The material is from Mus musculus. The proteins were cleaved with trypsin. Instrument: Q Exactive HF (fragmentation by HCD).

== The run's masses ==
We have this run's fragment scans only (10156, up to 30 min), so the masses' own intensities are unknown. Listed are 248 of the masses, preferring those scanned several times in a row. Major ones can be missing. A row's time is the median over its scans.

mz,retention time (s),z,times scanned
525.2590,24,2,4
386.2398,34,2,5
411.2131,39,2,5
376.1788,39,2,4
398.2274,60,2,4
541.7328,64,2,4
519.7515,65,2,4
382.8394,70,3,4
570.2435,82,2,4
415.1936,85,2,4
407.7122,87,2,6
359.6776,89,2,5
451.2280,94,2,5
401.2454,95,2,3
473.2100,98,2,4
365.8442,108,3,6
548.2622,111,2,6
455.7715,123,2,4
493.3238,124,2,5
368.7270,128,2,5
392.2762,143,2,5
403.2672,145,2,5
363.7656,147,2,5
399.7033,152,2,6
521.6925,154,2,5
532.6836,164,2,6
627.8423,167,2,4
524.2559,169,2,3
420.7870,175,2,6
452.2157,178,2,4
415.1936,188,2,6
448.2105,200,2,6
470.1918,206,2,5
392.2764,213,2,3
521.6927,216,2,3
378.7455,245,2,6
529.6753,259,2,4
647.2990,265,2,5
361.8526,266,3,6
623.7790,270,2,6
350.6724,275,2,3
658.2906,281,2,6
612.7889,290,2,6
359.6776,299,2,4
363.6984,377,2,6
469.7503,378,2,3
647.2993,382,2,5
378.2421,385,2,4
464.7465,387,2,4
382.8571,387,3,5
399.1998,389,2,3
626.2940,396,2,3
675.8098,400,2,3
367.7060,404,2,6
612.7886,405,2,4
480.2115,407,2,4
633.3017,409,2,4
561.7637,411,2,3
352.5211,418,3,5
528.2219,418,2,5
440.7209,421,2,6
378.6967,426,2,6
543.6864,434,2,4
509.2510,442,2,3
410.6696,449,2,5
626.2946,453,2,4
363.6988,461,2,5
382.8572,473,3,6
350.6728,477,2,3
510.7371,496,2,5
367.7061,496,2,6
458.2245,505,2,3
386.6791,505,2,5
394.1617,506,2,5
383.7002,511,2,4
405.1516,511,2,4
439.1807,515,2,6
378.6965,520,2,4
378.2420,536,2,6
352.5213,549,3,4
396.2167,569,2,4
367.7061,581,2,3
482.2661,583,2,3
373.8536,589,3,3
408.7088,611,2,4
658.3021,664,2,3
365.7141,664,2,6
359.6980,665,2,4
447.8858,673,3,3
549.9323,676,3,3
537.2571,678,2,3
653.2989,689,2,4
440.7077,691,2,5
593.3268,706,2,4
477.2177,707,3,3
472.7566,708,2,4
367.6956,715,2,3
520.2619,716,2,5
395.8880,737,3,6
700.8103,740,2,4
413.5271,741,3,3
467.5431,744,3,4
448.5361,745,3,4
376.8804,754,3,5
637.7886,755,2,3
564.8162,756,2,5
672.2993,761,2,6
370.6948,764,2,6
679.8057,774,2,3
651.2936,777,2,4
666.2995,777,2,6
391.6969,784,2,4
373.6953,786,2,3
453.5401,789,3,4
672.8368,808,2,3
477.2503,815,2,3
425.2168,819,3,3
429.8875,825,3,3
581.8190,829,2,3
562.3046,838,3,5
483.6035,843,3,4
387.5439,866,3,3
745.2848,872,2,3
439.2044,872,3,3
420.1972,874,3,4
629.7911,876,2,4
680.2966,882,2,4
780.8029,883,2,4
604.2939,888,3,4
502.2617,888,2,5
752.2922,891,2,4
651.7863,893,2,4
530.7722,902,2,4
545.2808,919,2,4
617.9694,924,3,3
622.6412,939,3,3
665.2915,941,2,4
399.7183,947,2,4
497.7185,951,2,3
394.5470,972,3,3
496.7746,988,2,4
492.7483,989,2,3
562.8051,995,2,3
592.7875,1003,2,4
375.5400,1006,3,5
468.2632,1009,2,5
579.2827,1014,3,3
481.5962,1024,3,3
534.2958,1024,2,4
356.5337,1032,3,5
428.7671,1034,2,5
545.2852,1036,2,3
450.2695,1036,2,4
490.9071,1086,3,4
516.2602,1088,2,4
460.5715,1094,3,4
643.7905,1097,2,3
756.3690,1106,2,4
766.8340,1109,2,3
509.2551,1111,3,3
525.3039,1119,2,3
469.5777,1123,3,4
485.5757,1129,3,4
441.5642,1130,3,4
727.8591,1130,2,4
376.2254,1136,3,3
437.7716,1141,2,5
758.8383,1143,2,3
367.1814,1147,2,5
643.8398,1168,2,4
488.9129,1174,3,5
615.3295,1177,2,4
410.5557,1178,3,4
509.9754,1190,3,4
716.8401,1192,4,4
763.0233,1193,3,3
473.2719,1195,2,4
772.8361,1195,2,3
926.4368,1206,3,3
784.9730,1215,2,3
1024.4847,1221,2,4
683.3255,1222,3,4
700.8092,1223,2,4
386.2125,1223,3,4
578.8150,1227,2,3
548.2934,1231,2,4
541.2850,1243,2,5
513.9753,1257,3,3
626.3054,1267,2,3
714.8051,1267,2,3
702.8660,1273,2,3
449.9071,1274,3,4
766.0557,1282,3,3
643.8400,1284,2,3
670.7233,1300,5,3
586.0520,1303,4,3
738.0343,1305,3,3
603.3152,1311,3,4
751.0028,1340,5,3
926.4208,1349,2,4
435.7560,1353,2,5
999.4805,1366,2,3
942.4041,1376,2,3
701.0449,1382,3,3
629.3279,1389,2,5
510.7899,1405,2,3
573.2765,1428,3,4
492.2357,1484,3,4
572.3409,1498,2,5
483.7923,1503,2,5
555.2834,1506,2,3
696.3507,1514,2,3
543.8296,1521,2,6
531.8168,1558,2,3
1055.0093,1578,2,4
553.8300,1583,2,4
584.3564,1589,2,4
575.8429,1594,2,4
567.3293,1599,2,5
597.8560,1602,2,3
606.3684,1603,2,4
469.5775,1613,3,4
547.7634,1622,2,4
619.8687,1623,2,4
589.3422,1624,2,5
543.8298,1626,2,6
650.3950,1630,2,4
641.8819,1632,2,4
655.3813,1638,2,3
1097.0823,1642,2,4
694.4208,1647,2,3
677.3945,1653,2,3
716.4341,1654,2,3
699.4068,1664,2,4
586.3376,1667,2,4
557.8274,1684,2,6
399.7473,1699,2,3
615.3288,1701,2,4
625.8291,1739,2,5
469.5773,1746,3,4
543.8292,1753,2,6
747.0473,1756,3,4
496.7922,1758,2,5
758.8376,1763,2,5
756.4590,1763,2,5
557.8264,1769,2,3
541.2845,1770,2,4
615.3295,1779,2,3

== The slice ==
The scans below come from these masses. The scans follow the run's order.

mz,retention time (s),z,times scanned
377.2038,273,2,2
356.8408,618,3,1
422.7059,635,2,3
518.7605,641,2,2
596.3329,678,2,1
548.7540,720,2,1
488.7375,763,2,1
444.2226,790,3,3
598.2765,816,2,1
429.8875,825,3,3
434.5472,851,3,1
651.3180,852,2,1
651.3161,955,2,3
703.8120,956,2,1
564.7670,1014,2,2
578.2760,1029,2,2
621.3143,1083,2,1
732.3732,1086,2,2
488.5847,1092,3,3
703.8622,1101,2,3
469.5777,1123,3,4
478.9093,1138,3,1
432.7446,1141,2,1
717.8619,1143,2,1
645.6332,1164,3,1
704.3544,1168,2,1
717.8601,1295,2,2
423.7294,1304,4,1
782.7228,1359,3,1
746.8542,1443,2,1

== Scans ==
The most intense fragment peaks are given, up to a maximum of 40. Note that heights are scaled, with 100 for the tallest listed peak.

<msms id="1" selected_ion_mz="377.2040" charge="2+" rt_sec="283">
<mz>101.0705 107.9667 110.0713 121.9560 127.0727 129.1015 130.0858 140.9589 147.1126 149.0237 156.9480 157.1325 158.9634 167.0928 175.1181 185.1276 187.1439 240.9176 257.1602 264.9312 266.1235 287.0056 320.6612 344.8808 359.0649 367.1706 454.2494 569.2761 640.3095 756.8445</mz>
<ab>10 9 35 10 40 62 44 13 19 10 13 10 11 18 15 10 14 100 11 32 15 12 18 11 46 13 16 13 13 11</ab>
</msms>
Ions assigned: y1 = 175.12; y4 = 454.25; y5 = 569.28; y6 = 640.31; y6(2+) = 320.66; b2 = 185.13; a2 = 157.13; imm(H) = 110.07
Top candidate: LADHAAR, 0.98

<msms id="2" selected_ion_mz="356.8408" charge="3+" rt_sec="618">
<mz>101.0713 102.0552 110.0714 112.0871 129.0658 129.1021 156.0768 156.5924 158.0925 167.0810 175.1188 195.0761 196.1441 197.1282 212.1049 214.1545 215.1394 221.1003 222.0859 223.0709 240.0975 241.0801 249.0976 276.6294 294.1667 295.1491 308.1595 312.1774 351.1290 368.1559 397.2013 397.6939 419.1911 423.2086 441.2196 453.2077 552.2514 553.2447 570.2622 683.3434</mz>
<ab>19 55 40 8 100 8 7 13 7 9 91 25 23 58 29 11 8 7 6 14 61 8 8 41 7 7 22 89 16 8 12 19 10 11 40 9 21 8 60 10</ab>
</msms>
Ions assigned: y1 = 175.12; y2 = 312.18; y2(2+) = 156.59; y3 = 441.22; y4 = 570.26; y5 = 683.34; y1-NH3 = 158.09; y2-H2O = 294.17; y2-NH3 = 295.15; y3-H2O = 423.21; y4-H2O = 552.25; y4-H2O(2+) = 276.63; y6-H2O(2+) = 397.20; y6-NH3(2+) = 397.69; b2-H2O = 240.10; b2-NH3 = 241.08; b3-H2O = 368.16; a1 = 102.06; imm(Q) = 101.07; imm(H) = 110.07; imm(R-NH3) = 112.09
Top candidate: EQQIEEHR, 0.99

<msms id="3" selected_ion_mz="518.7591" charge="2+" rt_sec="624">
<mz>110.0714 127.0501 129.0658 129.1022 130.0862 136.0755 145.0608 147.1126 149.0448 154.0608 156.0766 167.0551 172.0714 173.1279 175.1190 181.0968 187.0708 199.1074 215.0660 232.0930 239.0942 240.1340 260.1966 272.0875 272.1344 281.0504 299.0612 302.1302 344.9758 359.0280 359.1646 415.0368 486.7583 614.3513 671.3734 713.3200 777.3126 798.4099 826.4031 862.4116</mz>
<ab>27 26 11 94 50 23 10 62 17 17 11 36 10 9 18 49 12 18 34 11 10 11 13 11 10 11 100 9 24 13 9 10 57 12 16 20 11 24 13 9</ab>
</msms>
Ions assigned: y1 = 147.11; y2 = 260.20; b2 = 272.13; b3 = 359.16; b5(2+) = 302.13; b7 = 777.31; y1-H2O = 129.10; y1-NH3 = 130.09; y6-CH4SO = 614.35; b7-CH4SO = 713.32; b8-CH4SO = 826.40; parent-CH4SO(2+) = 486.76
Top candidate: RDSPM(ox)SSLK, 0.99

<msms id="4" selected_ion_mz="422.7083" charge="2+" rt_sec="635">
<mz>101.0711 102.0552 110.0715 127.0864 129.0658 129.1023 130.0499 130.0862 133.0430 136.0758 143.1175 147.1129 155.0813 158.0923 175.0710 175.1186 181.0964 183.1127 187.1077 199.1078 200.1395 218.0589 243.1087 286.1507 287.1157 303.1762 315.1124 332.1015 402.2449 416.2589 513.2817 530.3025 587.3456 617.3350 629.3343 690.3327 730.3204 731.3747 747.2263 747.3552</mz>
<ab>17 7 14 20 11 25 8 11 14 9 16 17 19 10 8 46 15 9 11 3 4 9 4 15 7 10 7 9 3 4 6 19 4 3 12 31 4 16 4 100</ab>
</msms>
Ions assigned: y1 = 175.12; y2 = 303.18; y3 = 416.26; y4 = 530.30; y5 = 690.33; y6 = 747.36; b2 = 155.08; b3 = 315.11; y1-NH3 = 158.09; y2-NH3 = 286.15; y4-NH3 = 513.28; a2 = 127.09; a3 = 287.12; internal GC(cam) = 218.06; internal GC(cam)N = 332.10; imm(Q) = 101.07; imm(C(cam)) = 133.04
Top candidate: PGC(cam)NIQR, 0.99

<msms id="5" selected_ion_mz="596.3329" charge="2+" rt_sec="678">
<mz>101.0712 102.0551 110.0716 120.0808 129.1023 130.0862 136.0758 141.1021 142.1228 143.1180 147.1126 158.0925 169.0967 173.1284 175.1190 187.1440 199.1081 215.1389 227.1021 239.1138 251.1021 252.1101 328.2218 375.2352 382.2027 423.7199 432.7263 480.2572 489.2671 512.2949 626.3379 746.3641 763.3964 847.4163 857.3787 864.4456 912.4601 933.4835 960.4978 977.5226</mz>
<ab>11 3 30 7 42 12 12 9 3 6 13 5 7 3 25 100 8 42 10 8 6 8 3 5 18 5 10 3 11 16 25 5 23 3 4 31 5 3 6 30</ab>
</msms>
Ions assigned: y1 = 175.12; y3 = 375.24; y4 = 512.29; y5 = 626.34; y6 = 763.40; y6(2+) = 382.20; y7 = 864.45; y7(2+) = 432.73; y8 = 977.52; y8(2+) = 489.27; b2 = 215.14; b3 = 328.22; y1-NH3 = 158.09; y6-NH3 = 746.36; y7-NH3 = 847.42; y7-H2O(2+) = 423.72; y8-NH3 = 960.50; y8-H2O(2+) = 480.26; a2 = 187.14; internal TH = 239.11; internal HN = 252.11; imm(H) = 110.07
Top candidate: TILTHNHSLR, 0.99

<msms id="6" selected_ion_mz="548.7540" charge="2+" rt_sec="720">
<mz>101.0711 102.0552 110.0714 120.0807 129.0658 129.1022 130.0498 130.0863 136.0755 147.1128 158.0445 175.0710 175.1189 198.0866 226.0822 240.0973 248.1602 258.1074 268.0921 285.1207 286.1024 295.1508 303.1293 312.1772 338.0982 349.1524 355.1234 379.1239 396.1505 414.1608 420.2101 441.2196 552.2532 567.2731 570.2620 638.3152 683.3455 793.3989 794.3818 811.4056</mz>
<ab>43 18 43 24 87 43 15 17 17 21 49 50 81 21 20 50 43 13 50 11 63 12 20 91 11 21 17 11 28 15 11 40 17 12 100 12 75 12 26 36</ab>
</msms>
Relative to scan 2, the neutral mass is about 27.99 Da heavier. Recurring here: that scan's y1, y2, y3, y4 and y5.
Ions assigned: y1 = 175.12; y2 = 312.18; y3 = 441.22; y4 = 570.26; y5 = 683.35; y6 = 811.41; b1 = 158.04; b2 = 286.10; b3 = 414.16; y2-NH3 = 295.15; y4-H2O = 552.25; y6-H2O = 793.40; y6-NH3 = 794.38; b2-H2O = 268.09; b3-H2O = 396.15; a1 = 130.05; a2 = 258.11; imm(Q) = 101.07; imm(E) = 102.06; imm(H) = 110.07
Top candidate: (fo)-EQQIEEHR, 0.90

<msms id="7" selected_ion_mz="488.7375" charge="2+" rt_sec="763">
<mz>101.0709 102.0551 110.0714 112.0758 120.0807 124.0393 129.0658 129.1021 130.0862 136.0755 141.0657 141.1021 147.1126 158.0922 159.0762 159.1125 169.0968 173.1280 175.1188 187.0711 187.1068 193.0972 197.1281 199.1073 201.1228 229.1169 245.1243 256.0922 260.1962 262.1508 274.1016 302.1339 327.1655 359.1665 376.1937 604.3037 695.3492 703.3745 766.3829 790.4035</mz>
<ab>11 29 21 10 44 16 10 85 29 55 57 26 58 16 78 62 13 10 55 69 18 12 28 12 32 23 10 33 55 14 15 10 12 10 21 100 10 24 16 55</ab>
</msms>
Ions assigned: y1 = 175.12; y2 = 262.15; y3 = 376.19; y5 = 604.30; y6 = 703.37; y7 = 790.40; b2 = 187.07; b3 = 274.10; y1-NH3 = 158.09; y2-NH3 = 245.12; y3-NH3 = 359.17; b3-H2O = 256.09; a2 = 159.08; internal SVD = 302.13; imm(E) = 102.06
Top candidate: GESVDLNSR, 0.99

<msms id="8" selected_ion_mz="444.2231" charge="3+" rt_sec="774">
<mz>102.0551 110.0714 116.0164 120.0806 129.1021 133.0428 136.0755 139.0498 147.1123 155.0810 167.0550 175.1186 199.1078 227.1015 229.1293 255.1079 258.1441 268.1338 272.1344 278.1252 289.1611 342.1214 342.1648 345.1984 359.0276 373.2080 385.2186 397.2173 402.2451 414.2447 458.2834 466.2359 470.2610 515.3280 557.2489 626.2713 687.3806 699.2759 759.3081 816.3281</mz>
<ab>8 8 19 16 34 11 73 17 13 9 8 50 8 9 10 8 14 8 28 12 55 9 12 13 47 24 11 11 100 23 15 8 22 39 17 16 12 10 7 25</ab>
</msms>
Ions assigned: y1 = 175.12; y2 = 289.16; y3 = 402.25; y4 = 515.33; y5 = 687.38; b5 = 397.22; b6 = 557.25; b8 = 816.33; y2-NH3 = 272.13; y3-NH3 = 385.22; b7-H2O = 626.27; internal GP = 155.08; imm(C(cam)) = 133.04
Top candidate: KGPGGC(cam)SD(cam)LLNR, 0.90

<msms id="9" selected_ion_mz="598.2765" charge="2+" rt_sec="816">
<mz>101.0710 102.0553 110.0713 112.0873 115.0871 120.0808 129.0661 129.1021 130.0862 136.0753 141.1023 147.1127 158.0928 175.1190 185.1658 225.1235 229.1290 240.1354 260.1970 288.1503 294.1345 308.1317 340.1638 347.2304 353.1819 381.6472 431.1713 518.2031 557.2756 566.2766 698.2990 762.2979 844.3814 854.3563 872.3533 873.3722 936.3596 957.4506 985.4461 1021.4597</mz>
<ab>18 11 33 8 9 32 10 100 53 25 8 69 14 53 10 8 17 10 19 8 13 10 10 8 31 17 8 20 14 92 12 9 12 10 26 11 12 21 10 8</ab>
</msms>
Relative to scan 3, the neutral mass is about 159.03 Da heavier. Shared peaks include that scan's y1 and y2. Moved by the same mass, divided by the ion's charge: scan 3's b2 to 431.17 (b3 here), b3 to 518.20 (b4 here), b5(2+) to 381.65 (b6(2+) here), b7 to 936.36 (b8 here).
Ions assigned: y1 = 147.11; y2 = 260.20; y3 = 347.23; b3 = 431.17; b4 = 518.20; b5(2+) = 308.13; b6 = 762.30; b6(2+) = 381.65; b8 = 936.36; y1-H2O = 129.10; y1-NH3 = 130.09; b8-CH4SO = 872.35; b9-CH4SO = 985.45; a2 = 288.15; parent-CH4SO(2+) = 566.28; imm(R-NH3) = 112.09
Top candidate: (fo)-MRDSPM(ox)SSLK, 0.70 or MRDS(fo)PM(ox)SSLK, 0.05

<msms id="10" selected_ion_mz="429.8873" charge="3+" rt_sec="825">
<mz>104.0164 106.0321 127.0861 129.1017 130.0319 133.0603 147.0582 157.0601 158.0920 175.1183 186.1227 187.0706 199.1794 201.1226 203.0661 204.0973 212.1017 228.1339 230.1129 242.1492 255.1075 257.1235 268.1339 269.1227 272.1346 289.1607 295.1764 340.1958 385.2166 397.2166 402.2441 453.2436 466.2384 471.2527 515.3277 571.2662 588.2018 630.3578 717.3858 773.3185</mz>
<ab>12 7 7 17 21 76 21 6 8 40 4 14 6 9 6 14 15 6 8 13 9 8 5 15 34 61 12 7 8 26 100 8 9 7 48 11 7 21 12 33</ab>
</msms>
Compared with scan 8, this peptide measures about 43.01 Da lighter. Shared peaks include scan 8's b5, y1, y2, y3 and y4. Shifted by that mass: that scan's b8 to 773.32.
Ions assigned: y1 = 175.12; y2 = 289.16; y3 = 402.24; y4 = 515.33; y5 = 630.36; y6 = 717.39; b2 = 186.12; b4 = 340.20; b5 = 397.22; b6 = 571.27; b8 = 773.32; y1-NH3 = 158.09; y2-NH3 = 272.13; y3-NH3 = 385.22; internal SD = 203.07; internal GPG = 212.10; internal LN = 228.13; internal GPGG = 269.12; internal PGGC(pam)SD = 588.20
Top candidate: KGPGGC(pam)SDLLNR, 0.90

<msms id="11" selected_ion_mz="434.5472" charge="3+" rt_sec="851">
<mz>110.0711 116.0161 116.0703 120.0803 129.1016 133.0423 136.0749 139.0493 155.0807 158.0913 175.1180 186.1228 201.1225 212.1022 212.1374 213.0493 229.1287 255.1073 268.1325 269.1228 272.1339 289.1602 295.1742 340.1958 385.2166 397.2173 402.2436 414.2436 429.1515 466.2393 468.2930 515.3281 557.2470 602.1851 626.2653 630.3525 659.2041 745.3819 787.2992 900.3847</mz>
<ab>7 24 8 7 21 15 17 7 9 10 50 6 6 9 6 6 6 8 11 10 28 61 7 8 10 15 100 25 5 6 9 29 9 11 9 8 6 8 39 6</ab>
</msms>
Relative to scan 8, this peptide measures about 29.03 Da lighter. Shared peaks include that scan's b5, b6, y1, y2, y3 and y4. Shifted by that mass: scan 8's b8 to 787.30.
Ions assigned: y1 = 175.12; y2 = 289.16; y3 = 402.24; y4 = 515.33; y5 = 630.35; y6 = 745.38; b2 = 186.12; b4 = 340.20; b5 = 397.22; b6 = 557.25; b8 = 787.30; b9 = 900.38; y1-NH3 = 158.09; y2-NH3 = 272.13; y3-NH3 = 385.22; internal GP = 155.08; internal GPG = 212.10; internal GPGG = 269.12; internal PGGC(cam)S(fo)D = 602.19; imm(C(cam)) = 133.04
Top candidate: KGPGGC(cam)S(fo)DLLNR, 0.90

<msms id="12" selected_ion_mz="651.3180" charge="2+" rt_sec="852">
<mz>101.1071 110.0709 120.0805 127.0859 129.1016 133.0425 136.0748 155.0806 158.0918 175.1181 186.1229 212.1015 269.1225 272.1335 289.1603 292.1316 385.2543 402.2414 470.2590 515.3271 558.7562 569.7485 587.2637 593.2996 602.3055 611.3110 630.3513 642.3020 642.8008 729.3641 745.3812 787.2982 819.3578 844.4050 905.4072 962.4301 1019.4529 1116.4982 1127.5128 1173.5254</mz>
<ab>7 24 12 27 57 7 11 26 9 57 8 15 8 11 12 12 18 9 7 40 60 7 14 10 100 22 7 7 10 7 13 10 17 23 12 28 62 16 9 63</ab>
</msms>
Same neutral mass as scan 11, in a different charge state and at about the same time. Recurring here: that scan's b2, b8, y1, y2, y3, y4, y5 and y6.
Ions assigned: y1 = 175.12; y2 = 289.16; y3 = 402.24; y4 = 515.33; y5 = 630.35; y6 = 745.38; y7 = 905.41; y8 = 962.43; y9 = 1019.45; y10 = 1116.50; y10(2+) = 558.76; y11 = 1173.53; y11(2+) = 587.26; b2 = 186.12; b8 = 787.30; b11 = 1127.51; y1-NH3 = 158.09; y2-NH3 = 272.13; a1 = 101.11; parent-H2O(2+) = 642.30; parent-NH3(2+) = 642.80; internal GP-CO = 127.09; internal GP = 155.08; internal GPG = 212.10; internal GPGG = 269.12; imm(C(cam)) = 133.04
Top candidate: KGPGGC(cam)S(fo)DLLNR, 0.90

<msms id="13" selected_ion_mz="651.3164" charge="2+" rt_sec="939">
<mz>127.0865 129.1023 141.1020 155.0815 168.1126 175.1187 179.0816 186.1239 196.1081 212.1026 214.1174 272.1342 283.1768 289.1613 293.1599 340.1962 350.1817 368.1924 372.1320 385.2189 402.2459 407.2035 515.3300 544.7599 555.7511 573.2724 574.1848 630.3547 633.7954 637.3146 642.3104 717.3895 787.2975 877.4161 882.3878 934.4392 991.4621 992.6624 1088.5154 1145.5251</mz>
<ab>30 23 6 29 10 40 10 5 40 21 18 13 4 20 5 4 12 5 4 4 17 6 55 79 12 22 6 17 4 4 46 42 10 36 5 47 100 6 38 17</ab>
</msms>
The same neutral mass as scan 11, at another charge. A modification may sit on another residue here, which would move the fragments between the two sites. The peaks in common include scan 11's b8, y1, y2, y3, y4 and y5.
Ions assigned: y1 = 175.12; y2 = 289.16; y3 = 402.25; y4 = 515.33; y5 = 630.35; y6 = 717.39; y7 = 877.42; y8 = 934.44; y9 = 991.46; y10 = 1088.52; y10(2+) = 544.76; y11 = 1145.53; y11(2+) = 573.27; b2 = 214.12; b4 = 368.19; b8 = 787.30; y2-NH3 = 272.13; y3-NH3 = 385.22; b2-H2O = 196.11; b3-H2O = 293.16; b4-H2O = 350.18; b5-H2O = 407.20; b11-NH3(2+) = 555.75; a1 = 129.10; a2 = 186.12; a3 = 283.18; a4 = 340.20; parent-H2O(2+) = 642.31; internal GP-CO = 127.09; internal GP = 155.08; internal GPG = 212.10; internal PGGC(cam) = 372.13
Top candidate: (fo)-KGPGGC(cam)SDLLNR, 0.90

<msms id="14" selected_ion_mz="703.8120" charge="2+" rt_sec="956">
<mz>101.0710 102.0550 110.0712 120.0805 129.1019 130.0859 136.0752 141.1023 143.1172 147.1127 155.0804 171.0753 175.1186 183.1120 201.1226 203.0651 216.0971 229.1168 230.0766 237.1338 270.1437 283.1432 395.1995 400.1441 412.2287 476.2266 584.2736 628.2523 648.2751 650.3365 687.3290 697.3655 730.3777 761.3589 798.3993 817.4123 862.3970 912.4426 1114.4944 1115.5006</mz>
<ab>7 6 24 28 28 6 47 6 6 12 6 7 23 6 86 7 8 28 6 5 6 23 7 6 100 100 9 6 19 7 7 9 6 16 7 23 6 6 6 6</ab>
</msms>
Ions assigned: y1 = 175.12; y4 = 476.23; y6 = 648.28; y7 = 761.36; b2 = 229.12; y4-CH4SO = 412.23; y6-CH4SO = 584.27; b6-H2O = 628.25; a2 = 201.12
Top candidate: DLSDNTLGDPGM(ox)R, 0.90 or DLSDNTLGDP(ox)GMR, 0.10

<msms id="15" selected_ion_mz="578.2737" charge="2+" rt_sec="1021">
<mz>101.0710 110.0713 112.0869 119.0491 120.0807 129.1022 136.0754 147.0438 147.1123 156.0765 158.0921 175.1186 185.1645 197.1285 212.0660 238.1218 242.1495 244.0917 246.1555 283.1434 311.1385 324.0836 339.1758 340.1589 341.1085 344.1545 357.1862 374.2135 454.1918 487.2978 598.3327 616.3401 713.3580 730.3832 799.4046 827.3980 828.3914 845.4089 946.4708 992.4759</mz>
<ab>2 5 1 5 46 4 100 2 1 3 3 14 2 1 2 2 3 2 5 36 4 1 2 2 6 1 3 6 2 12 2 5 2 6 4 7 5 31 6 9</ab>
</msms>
Ions assigned: y1 = 175.12; y2 = 246.16; y3 = 374.21; y4 = 487.30; y5 = 616.34; y6 = 730.38; y7 = 845.41; y8 = 992.48; b2 = 311.14; y1-NH3 = 158.09; y3-NH3 = 357.19; y5-H2O = 598.33; y6-NH3 = 713.36; y7-H2O = 827.40; a2 = 283.14; internal LQ = 242.15; internal NE = 244.09; imm(Q) = 101.07; imm(R-NH3) = 112.09; imm(F) = 120.08; imm(Y) = 136.08
Top candidate: YFS(fo)NELQAR, 0.90

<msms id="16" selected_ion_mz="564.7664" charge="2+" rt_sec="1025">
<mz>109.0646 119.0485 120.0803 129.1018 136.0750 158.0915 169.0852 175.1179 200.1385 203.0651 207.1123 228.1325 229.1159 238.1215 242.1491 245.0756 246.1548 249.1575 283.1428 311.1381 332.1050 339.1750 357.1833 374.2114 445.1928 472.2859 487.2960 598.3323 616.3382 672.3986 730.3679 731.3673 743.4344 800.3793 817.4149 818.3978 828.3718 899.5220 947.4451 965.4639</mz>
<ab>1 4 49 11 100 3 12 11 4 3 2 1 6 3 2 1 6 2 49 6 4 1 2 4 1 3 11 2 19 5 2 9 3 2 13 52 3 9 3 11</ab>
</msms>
Compared with scan 15, the neutral mass is about 27.01 Da lighter. Recurring here: that scan's b2, y1, y2, y3, y4 and y5. Shifted by that mass: scan 15's y7 to 818.40, y8 to 965.46.
Ions assigned: y1 = 175.12; y2 = 246.15; y3 = 374.21; y4 = 487.30; y5 = 616.34; y6 = 731.37; y7 = 818.40; y8 = 965.46; b2 = 311.14; y1-NH3 = 158.09; y3-NH3 = 357.18; y5-H2O = 598.33; y7-H2O = 800.38; y8-H2O = 947.45; a2 = 283.14; internal SN(deam) = 203.07; internal LQ = 242.15; internal N(deam)E = 245.08; internal SN(deam)E = 332.11; internal SN(deam)EL = 445.19; imm(F) = 120.08; imm(Y) = 136.08
Top candidate: YFSN(deam)ELQAR, 0.90

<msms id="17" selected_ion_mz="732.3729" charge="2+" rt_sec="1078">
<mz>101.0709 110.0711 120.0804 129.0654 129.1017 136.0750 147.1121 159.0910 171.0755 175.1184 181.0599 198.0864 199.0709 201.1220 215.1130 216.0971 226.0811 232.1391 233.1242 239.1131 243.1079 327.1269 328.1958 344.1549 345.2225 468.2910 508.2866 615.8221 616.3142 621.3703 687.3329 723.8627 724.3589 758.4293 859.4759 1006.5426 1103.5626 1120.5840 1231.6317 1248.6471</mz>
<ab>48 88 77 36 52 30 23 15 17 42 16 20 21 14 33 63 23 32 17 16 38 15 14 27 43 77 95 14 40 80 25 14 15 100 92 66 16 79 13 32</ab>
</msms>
Ions assigned: no ion series assigned
Top candidate: unidentified

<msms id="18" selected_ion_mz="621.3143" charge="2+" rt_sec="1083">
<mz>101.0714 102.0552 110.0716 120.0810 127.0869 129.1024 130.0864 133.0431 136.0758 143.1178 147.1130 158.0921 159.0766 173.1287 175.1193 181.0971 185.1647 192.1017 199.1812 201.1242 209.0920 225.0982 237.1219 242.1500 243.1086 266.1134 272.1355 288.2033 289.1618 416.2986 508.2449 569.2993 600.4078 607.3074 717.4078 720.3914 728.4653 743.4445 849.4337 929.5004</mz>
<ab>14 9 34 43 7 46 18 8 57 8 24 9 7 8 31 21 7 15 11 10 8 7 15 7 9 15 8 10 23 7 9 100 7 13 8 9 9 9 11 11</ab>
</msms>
Ions assigned: no ion series assigned
Top candidate: unassigned

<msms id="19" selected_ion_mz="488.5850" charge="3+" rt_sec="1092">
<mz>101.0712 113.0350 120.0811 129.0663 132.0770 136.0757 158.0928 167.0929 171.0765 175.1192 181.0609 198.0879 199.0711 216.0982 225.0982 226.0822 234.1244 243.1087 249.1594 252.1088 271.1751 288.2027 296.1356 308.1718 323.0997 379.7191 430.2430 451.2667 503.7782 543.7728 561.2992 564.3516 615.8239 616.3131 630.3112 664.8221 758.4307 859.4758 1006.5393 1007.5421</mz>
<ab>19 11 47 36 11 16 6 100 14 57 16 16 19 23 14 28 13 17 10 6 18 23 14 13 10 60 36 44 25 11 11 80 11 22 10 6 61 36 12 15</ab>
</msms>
Ions assigned: y1 = 175.12; y2 = 288.20; y3 = 451.27; y4 = 564.35; y5 = 758.43; y5(2+) = 379.72; y6 = 859.48; y6(2+) = 430.24; y7 = 1006.54; y7(2+) = 503.78; b2 = 216.10; y1-NH3 = 158.09; y2-NH3 = 271.18; y9-H2O(2+) = 615.82; y9-NH3(2+) = 616.31; b2-H2O = 198.09; b2-NH3 = 199.07; internal NQ = 243.11; internal TH(cam) = 296.14; internal H(cam)L = 308.17; imm(Q) = 101.07; imm(F) = 120.08; imm(Y) = 136.08; y7 isotope = 1007.54
Top candidate: TNQNFTH(cam)LYLR, 0.90

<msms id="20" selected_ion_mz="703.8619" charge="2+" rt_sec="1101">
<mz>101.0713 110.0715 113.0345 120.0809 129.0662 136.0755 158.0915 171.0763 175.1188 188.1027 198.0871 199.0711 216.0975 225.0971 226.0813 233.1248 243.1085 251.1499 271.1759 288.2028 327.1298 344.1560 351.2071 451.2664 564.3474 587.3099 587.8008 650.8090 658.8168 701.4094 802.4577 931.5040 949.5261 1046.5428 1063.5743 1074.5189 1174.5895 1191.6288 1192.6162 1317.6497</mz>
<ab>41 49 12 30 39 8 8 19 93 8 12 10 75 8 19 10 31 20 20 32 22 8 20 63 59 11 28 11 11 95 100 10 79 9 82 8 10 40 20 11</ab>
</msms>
Compared with scan 19, the neutral mass is about 57.02 Da lighter. Recurring here: scan 19's b2, y1, y2, y3 and y4. Moved by the same mass, divided by the ion's charge: scan 19's y5 to 701.41, y5(2+) to 351.21, y6 to 802.46, y7 to 949.53.
Ions assigned: y1 = 175.12; y2 = 288.20; y3 = 451.27; y4 = 564.35; y5 = 701.41; y5(2+) = 351.21; y6 = 802.46; y7 = 949.53; y8 = 1063.57; y9 = 1191.63; b2 = 216.10; b3 = 344.16; y1-NH3 = 158.09; y2-NH3 = 271.18; y8-NH3 = 1046.54; y9-NH3 = 1174.59; y9-H2O(2+) = 587.31; y9-NH3(2+) = 587.80; b2-H2O = 198.09; b2-NH3 = 199.07; b3-NH3 = 327.13; a2 = 188.10; internal NQ = 243.11; internal HL = 251.15; imm(Q) = 101.07; imm(H) = 110.07; imm(F) = 120.08; imm(Y) = 136.08
Top candidate: TNQNFTHLYLR, 0.99

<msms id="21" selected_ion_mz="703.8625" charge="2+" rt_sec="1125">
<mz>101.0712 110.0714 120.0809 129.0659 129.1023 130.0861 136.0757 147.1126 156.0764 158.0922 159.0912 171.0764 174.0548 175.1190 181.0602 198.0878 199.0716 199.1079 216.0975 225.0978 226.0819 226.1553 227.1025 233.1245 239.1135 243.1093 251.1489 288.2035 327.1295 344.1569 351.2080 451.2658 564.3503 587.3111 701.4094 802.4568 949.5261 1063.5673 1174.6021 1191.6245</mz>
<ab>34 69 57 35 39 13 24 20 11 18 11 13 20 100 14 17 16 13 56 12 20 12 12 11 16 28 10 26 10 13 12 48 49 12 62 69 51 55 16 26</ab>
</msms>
Same precursor as scan 20 and at about the same time. Recurring here: scan 20's y3, y4, y5, y5(2+), y6, y7, y8 and y9.
Ions assigned: y1 = 175.12; y2 = 288.20; y3 = 451.27; y4 = 564.35; y5 = 701.41; y5(2+) = 351.21; y6 = 802.46; y7 = 949.53; y8 = 1063.57; y9 = 1191.62; b2 = 216.10; b3 = 344.16; y1-NH3 = 158.09; y9-NH3 = 1174.60; y9-H2O(2+) = 587.31; b2-H2O = 198.09; b2-NH3 = 199.07; b3-NH3 = 327.13; internal TH = 239.11; internal NQ = 243.11; internal HL = 251.15; imm(Q) = 101.07; imm(H) = 110.07; imm(F) = 120.08; imm(Y) = 136.08
Top candidate: TNQNFTHLYLR, 0.99

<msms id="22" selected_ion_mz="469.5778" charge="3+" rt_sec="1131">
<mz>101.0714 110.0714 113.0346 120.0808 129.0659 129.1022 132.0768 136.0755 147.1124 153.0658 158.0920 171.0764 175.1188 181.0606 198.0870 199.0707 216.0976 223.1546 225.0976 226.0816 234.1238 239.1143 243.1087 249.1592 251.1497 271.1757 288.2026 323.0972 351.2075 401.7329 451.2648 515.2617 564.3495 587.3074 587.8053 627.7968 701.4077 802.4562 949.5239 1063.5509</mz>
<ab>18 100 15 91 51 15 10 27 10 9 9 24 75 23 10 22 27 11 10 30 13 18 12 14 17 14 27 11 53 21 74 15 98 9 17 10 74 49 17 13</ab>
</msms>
Same neutral mass as scan 21, in a different charge state and at about the same time. Recurring here: scan 21's y1, y2, y3, y4, y5, y5(2+), y6 and y7.
Ions assigned: y1 = 175.12; y2 = 288.20; y3 = 451.26; y4 = 564.35; y5 = 701.41; y5(2+) = 351.21; y6 = 802.46; y6(2+) = 401.73; y7 = 949.52; b2 = 216.10; y1-NH3 = 158.09; y2-NH3 = 271.18; y9-H2O(2+) = 587.31; y9-NH3(2+) = 587.81; b2-H2O = 198.09; b2-NH3 = 199.07; internal HL-CO = 223.15; internal TH = 239.11; internal NQ = 243.11; internal HL = 251.15; internal THLY = 515.26; imm(Q) = 101.07; imm(H) = 110.07; imm(F) = 120.08; imm(Y) = 136.08
Top candidate: TNQNFTHLYLR, 0.99

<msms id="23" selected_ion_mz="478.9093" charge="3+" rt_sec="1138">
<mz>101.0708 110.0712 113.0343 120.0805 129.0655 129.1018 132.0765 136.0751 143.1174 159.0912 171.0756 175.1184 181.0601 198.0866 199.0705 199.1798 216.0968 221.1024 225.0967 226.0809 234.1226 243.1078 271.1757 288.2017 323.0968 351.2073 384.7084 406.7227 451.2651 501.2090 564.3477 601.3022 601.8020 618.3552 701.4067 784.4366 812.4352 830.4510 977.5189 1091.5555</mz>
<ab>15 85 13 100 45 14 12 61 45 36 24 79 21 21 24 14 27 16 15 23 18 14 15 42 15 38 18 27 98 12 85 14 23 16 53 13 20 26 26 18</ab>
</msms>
Against scan 22, the neutral mass is about 27.99 Da heavier. Shared peaks include scan 22's b2, y1, y2, y3, y4, y5 and y5(2+). Moved by the same mass: that scan's y6 to 830.45, y7 to 977.52.
Ions assigned: y1 = 175.12; y2 = 288.20; y3 = 451.27; y4 = 564.35; y5 = 701.41; y5(2+) = 351.21; y6 = 830.45; y7 = 977.52; y8 = 1091.56; b2 = 216.10; y2-NH3 = 271.18; y6-H2O = 812.44; y6-H2O(2+) = 406.72; y9-H2O(2+) = 601.30; y9-NH3(2+) = 601.80; b2-H2O = 198.09; b2-NH3 = 199.07; internal NQ = 243.11; imm(Q) = 101.07; imm(H) = 110.07; imm(F) = 120.08; imm(Y) = 136.08
Top candidate: TNQNFT(fo)HLYLR, 0.90

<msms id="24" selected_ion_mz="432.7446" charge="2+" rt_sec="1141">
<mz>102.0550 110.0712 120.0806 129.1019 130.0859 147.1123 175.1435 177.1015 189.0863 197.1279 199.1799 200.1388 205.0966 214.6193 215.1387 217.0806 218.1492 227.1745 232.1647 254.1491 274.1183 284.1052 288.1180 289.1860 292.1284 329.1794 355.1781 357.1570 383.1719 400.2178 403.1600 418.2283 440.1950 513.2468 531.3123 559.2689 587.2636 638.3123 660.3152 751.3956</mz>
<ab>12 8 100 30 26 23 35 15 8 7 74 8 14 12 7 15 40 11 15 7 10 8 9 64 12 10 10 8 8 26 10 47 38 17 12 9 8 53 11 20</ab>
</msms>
Ions assigned: y1 = 147.11; y2 = 218.15; y6 = 638.31; y7 = 751.40; b2 = 227.17; y1-H2O = 129.10; y1-NH3 = 130.09; y2-H2O = 200.14; y3-H2O = 329.18; a2 = 199.18; internal GF-CO = 177.10; internal SE-CO = 189.09; internal GF = 205.10; internal SE = 217.08; internal GFS-H2O = 274.12; internal SEA = 288.12; internal GFS = 292.13; imm(E) = 102.06; imm(F) = 120.08
Top candidate: ILGFSEAK, 0.98

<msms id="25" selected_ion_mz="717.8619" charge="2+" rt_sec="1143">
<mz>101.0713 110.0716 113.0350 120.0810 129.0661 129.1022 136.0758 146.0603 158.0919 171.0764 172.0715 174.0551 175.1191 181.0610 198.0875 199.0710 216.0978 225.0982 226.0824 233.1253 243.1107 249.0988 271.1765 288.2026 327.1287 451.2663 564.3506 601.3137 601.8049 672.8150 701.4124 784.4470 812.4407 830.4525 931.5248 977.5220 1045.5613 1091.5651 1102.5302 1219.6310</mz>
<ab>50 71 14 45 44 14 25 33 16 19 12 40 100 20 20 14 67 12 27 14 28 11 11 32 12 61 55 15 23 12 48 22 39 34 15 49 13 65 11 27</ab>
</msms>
The same neutral mass as scan 23, at another charge and at about the same time. The peaks in common include that scan's y1, y2, y3, y4, y5, y6, y7 and y8.
Ions assigned: y1 = 175.12; y2 = 288.20; y3 = 451.27; y4 = 564.35; y5 = 701.41; y6 = 830.45; y7 = 977.52; y8 = 1091.57; y9 = 1219.63; b2 = 216.10; y1-NH3 = 158.09; y2-NH3 = 271.18; y6-H2O = 812.44; y9-H2O(2+) = 601.31; y9-NH3(2+) = 601.80; b2-H2O = 198.09; b2-NH3 = 199.07; b3-NH3 = 327.13; internal NQ = 243.11; imm(Q) = 101.07; imm(H) = 110.07; imm(F) = 120.08; imm(Y) = 136.08
Top candidate: TNQNFT(fo)HLYLR, 0.90

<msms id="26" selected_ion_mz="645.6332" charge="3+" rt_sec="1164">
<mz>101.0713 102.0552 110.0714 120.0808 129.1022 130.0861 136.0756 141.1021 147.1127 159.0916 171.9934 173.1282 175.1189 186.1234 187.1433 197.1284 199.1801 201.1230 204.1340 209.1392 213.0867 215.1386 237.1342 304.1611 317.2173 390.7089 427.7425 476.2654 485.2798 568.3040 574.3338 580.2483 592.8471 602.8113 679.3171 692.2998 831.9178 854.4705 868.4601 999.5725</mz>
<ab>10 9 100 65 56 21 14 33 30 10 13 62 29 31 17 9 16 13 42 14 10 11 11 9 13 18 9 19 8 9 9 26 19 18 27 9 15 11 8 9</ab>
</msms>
Ions assigned: y1 = 175.12; y2 = 304.16; y11(2+) = 692.30; b2 = 201.12; a2 = 173.13; imm(E) = 102.06; imm(H) = 110.07; imm(F) = 120.08
Top candidate: SLGFFHNSPKEEEEER, 0.45

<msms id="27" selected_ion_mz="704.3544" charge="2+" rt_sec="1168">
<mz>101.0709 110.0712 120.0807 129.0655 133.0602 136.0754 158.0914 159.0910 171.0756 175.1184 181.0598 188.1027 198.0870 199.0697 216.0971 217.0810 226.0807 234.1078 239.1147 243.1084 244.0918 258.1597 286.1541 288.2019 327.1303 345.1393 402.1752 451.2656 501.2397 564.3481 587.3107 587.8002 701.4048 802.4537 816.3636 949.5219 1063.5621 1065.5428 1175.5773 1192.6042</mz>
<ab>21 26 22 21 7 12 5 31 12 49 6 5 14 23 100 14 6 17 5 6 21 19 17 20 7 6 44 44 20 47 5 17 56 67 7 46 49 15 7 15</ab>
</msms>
Relative to scan 22, this peptide measures about 0.98 Da heavier. Recurring here: that scan's b2, y1, y2, y3, y4, y5, y6 and y7.
Ions assigned: y1 = 175.12; y2 = 288.20; y3 = 451.27; y4 = 564.35; y5 = 701.40; y6 = 802.45; y7 = 949.52; y8 = 1063.56; y9 = 1192.60; b2 = 216.10; b3 = 345.14; y1-NH3 = 158.09; y9-NH3 = 1175.58; y9-H2O(2+) = 587.80; b2-H2O = 198.09; b2-NH3 = 199.07; b3-H2O = 327.13; a2 = 188.10; internal TH = 239.11; internal NQ(deam) = 244.09; imm(H) = 110.07; imm(F) = 120.08; imm(Y) = 136.08
Top candidate: TNQ(deam)NFTHLYLR, 0.99

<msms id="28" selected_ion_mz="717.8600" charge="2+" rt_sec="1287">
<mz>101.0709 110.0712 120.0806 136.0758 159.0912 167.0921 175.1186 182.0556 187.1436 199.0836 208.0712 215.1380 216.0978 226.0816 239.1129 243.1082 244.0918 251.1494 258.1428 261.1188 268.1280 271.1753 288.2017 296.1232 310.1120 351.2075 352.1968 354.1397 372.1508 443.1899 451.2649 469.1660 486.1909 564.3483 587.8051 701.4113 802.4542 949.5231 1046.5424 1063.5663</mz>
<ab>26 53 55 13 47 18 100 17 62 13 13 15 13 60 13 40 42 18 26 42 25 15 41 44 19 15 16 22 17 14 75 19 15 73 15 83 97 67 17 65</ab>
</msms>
The same neutral mass as scan 23, at another charge, but 2 min later. A modification may sit on another residue here, which would move the fragments between the two sites. Recurring here: scan 23's y1, y2, y3, y4, y5 and y5(2+).
Ions assigned: y1 = 175.12; y2 = 288.20; y3 = 451.26; y4 = 564.35; y5 = 701.41; y5(2+) = 351.21; y6 = 802.45; y7 = 949.52; y8 = 1063.57; b2 = 244.09; b3 = 372.15; b4 = 486.19; y2-NH3 = 271.18; y8-NH3 = 1046.54; y9-NH3(2+) = 587.81; b2-H2O = 226.08; b3-H2O = 354.14; b4-NH3 = 469.17; a2 = 216.10; internal TH = 239.11; internal NQ = 243.11; internal HL = 251.15; internal THL = 352.20; imm(Q) = 101.07; imm(H) = 110.07; imm(F) = 120.08; imm(Y) = 136.08
Top candidate: (fo)-TNQNFTHLYLR, 0.90

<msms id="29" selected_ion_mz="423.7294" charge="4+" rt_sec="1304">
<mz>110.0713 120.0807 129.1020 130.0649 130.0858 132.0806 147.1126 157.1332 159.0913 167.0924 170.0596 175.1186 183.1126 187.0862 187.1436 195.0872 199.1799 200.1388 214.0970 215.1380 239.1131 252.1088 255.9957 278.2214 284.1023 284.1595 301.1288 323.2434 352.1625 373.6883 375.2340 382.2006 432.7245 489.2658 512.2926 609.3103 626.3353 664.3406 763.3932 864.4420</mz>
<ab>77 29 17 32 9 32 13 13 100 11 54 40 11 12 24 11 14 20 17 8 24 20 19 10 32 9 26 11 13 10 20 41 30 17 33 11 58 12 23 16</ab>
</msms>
Against scan 5, this peptide measures about 500.24 Da heavier. The peaks in common include that scan's y3, y4, y5, y6, y6(2+), y7, y7(2+) and y8(2+).
Ions assigned: y1 = 175.12; y3 = 375.23; y4 = 512.29; y5 = 626.34; y6 = 763.39; y6(2+) = 382.20; y7 = 864.44; y7(2+) = 432.72; y8(2+) = 489.27; b2 = 301.13; y5-NH3 = 609.31; y6-NH3(2+) = 373.69; b2-NH3 = 284.10; internal TI-CO = 187.14; internal TI = 215.14; internal TH = 239.11; internal HN = 252.11; imm(H) = 110.07; imm(W) = 159.09
Top candidate: WNLSTILTHNHSLR, 0.99

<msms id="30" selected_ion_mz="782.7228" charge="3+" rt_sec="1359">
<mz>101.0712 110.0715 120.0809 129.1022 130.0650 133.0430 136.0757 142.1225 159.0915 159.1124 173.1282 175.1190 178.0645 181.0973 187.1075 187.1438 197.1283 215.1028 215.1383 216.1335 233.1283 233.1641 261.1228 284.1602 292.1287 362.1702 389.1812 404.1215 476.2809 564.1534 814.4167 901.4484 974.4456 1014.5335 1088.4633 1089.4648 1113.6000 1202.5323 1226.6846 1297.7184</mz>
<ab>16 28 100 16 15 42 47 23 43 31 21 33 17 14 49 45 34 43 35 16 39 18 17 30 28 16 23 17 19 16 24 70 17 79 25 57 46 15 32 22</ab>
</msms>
Ions assigned: y1 = 175.12; y4 = 476.28; y7 = 814.42; y8 = 901.45; y9 = 1014.53; y10 = 1113.60; y11 = 1226.68; y12 = 1297.72; b2 = 215.14; b2-H2O = 197.13; b3-H2O = 284.16; a2 = 187.14; internal C(cam)QD = 404.12; internal C(cam)C(cam)QD = 564.15; imm(Q) = 101.07; imm(H) = 110.07; imm(C(cam)) = 133.04
Top candidate: LTSAC(cam)C(cam)QDLALVLSSNHSLTR, 0.90

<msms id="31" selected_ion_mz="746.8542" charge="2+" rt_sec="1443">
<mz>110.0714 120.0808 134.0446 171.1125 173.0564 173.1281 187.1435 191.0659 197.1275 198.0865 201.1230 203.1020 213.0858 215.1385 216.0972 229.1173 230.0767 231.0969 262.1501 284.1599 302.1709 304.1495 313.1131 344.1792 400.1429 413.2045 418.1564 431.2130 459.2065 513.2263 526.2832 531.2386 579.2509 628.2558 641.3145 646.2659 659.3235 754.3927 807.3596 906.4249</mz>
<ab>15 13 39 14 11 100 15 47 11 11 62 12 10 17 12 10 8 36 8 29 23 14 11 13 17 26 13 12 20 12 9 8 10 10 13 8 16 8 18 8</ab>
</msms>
Ions assigned: y1 = 134.04; y2 = 191.07; y3 = 304.15; b2 = 201.12; b3 = 302.17; b4 = 431.21; b6 = 659.32; y2-H2O = 173.06; b3-H2O = 284.16; b4-H2O = 413.20; b5-H2O = 526.28; b6-H2O = 641.31; b7-H2O = 754.39; a2 = 173.13; internal LG = 171.11; internal LT-CO = 187.14; internal LT-H2O = 197.13; internal NT-H2O = 198.09; internal TE-CO = 203.10; internal TE-H2O = 213.09; internal LT = 215.14; internal NT = 216.10; internal LD = 229.12; internal DN = 230.08; internal TE = 231.10; internal LTE = 344.18; internal SDNT = 418.16; internal TELD = 459.21
Top candidate: SLTELDLSDNTLGD, 0.99

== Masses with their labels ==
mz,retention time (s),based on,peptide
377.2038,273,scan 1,LADHAAR
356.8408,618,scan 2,EQQIEEHR
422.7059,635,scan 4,PGC(cam)NIQR
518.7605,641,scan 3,RDSPM(ox)SSLK
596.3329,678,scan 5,TILTHNHSLR
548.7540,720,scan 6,(fo)-EQQIEEHR
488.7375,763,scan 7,GESVDLNSR
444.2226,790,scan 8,KGPGGC(cam)SD(cam)LLNR
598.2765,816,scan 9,(fo)-MRDSPM(ox)SSLK (uncertain)
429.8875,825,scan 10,KGPGGC(pam)SDLLNR
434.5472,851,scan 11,KGPGGC(cam)S(fo)DLLNR
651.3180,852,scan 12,KGPGGC(cam)S(fo)DLLNR
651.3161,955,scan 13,(fo)-KGPGGC(cam)SDLLNR
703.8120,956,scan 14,DLSDNTLGDPGM(ox)R (site uncertain)
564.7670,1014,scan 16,YFSN(deam)ELQAR
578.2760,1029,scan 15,YFS(fo)NELQAR
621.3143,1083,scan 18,unlabelled
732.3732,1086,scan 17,unlabelled
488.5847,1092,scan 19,TNQNFTH(cam)LYLR
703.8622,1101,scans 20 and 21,TNQNFTHLYLR
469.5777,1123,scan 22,TNQNFTHLYLR
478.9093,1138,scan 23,TNQNFT(fo)HLYLR
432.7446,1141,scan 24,ILGFSEAK
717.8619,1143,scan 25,TNQNFT(fo)HLYLR
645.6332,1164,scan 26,SLGFFHNSPKEEEEER (only a guess)
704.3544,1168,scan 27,TNQ(deam)NFTHLYLR
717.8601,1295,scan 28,(fo)-TNQNFTHLYLR
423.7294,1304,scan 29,WNLSTILTHNHSLR
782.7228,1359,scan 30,LTSAC(cam)C(cam)QDLALVLSSNHSLTR
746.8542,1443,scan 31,SLTELDLSDNTLGD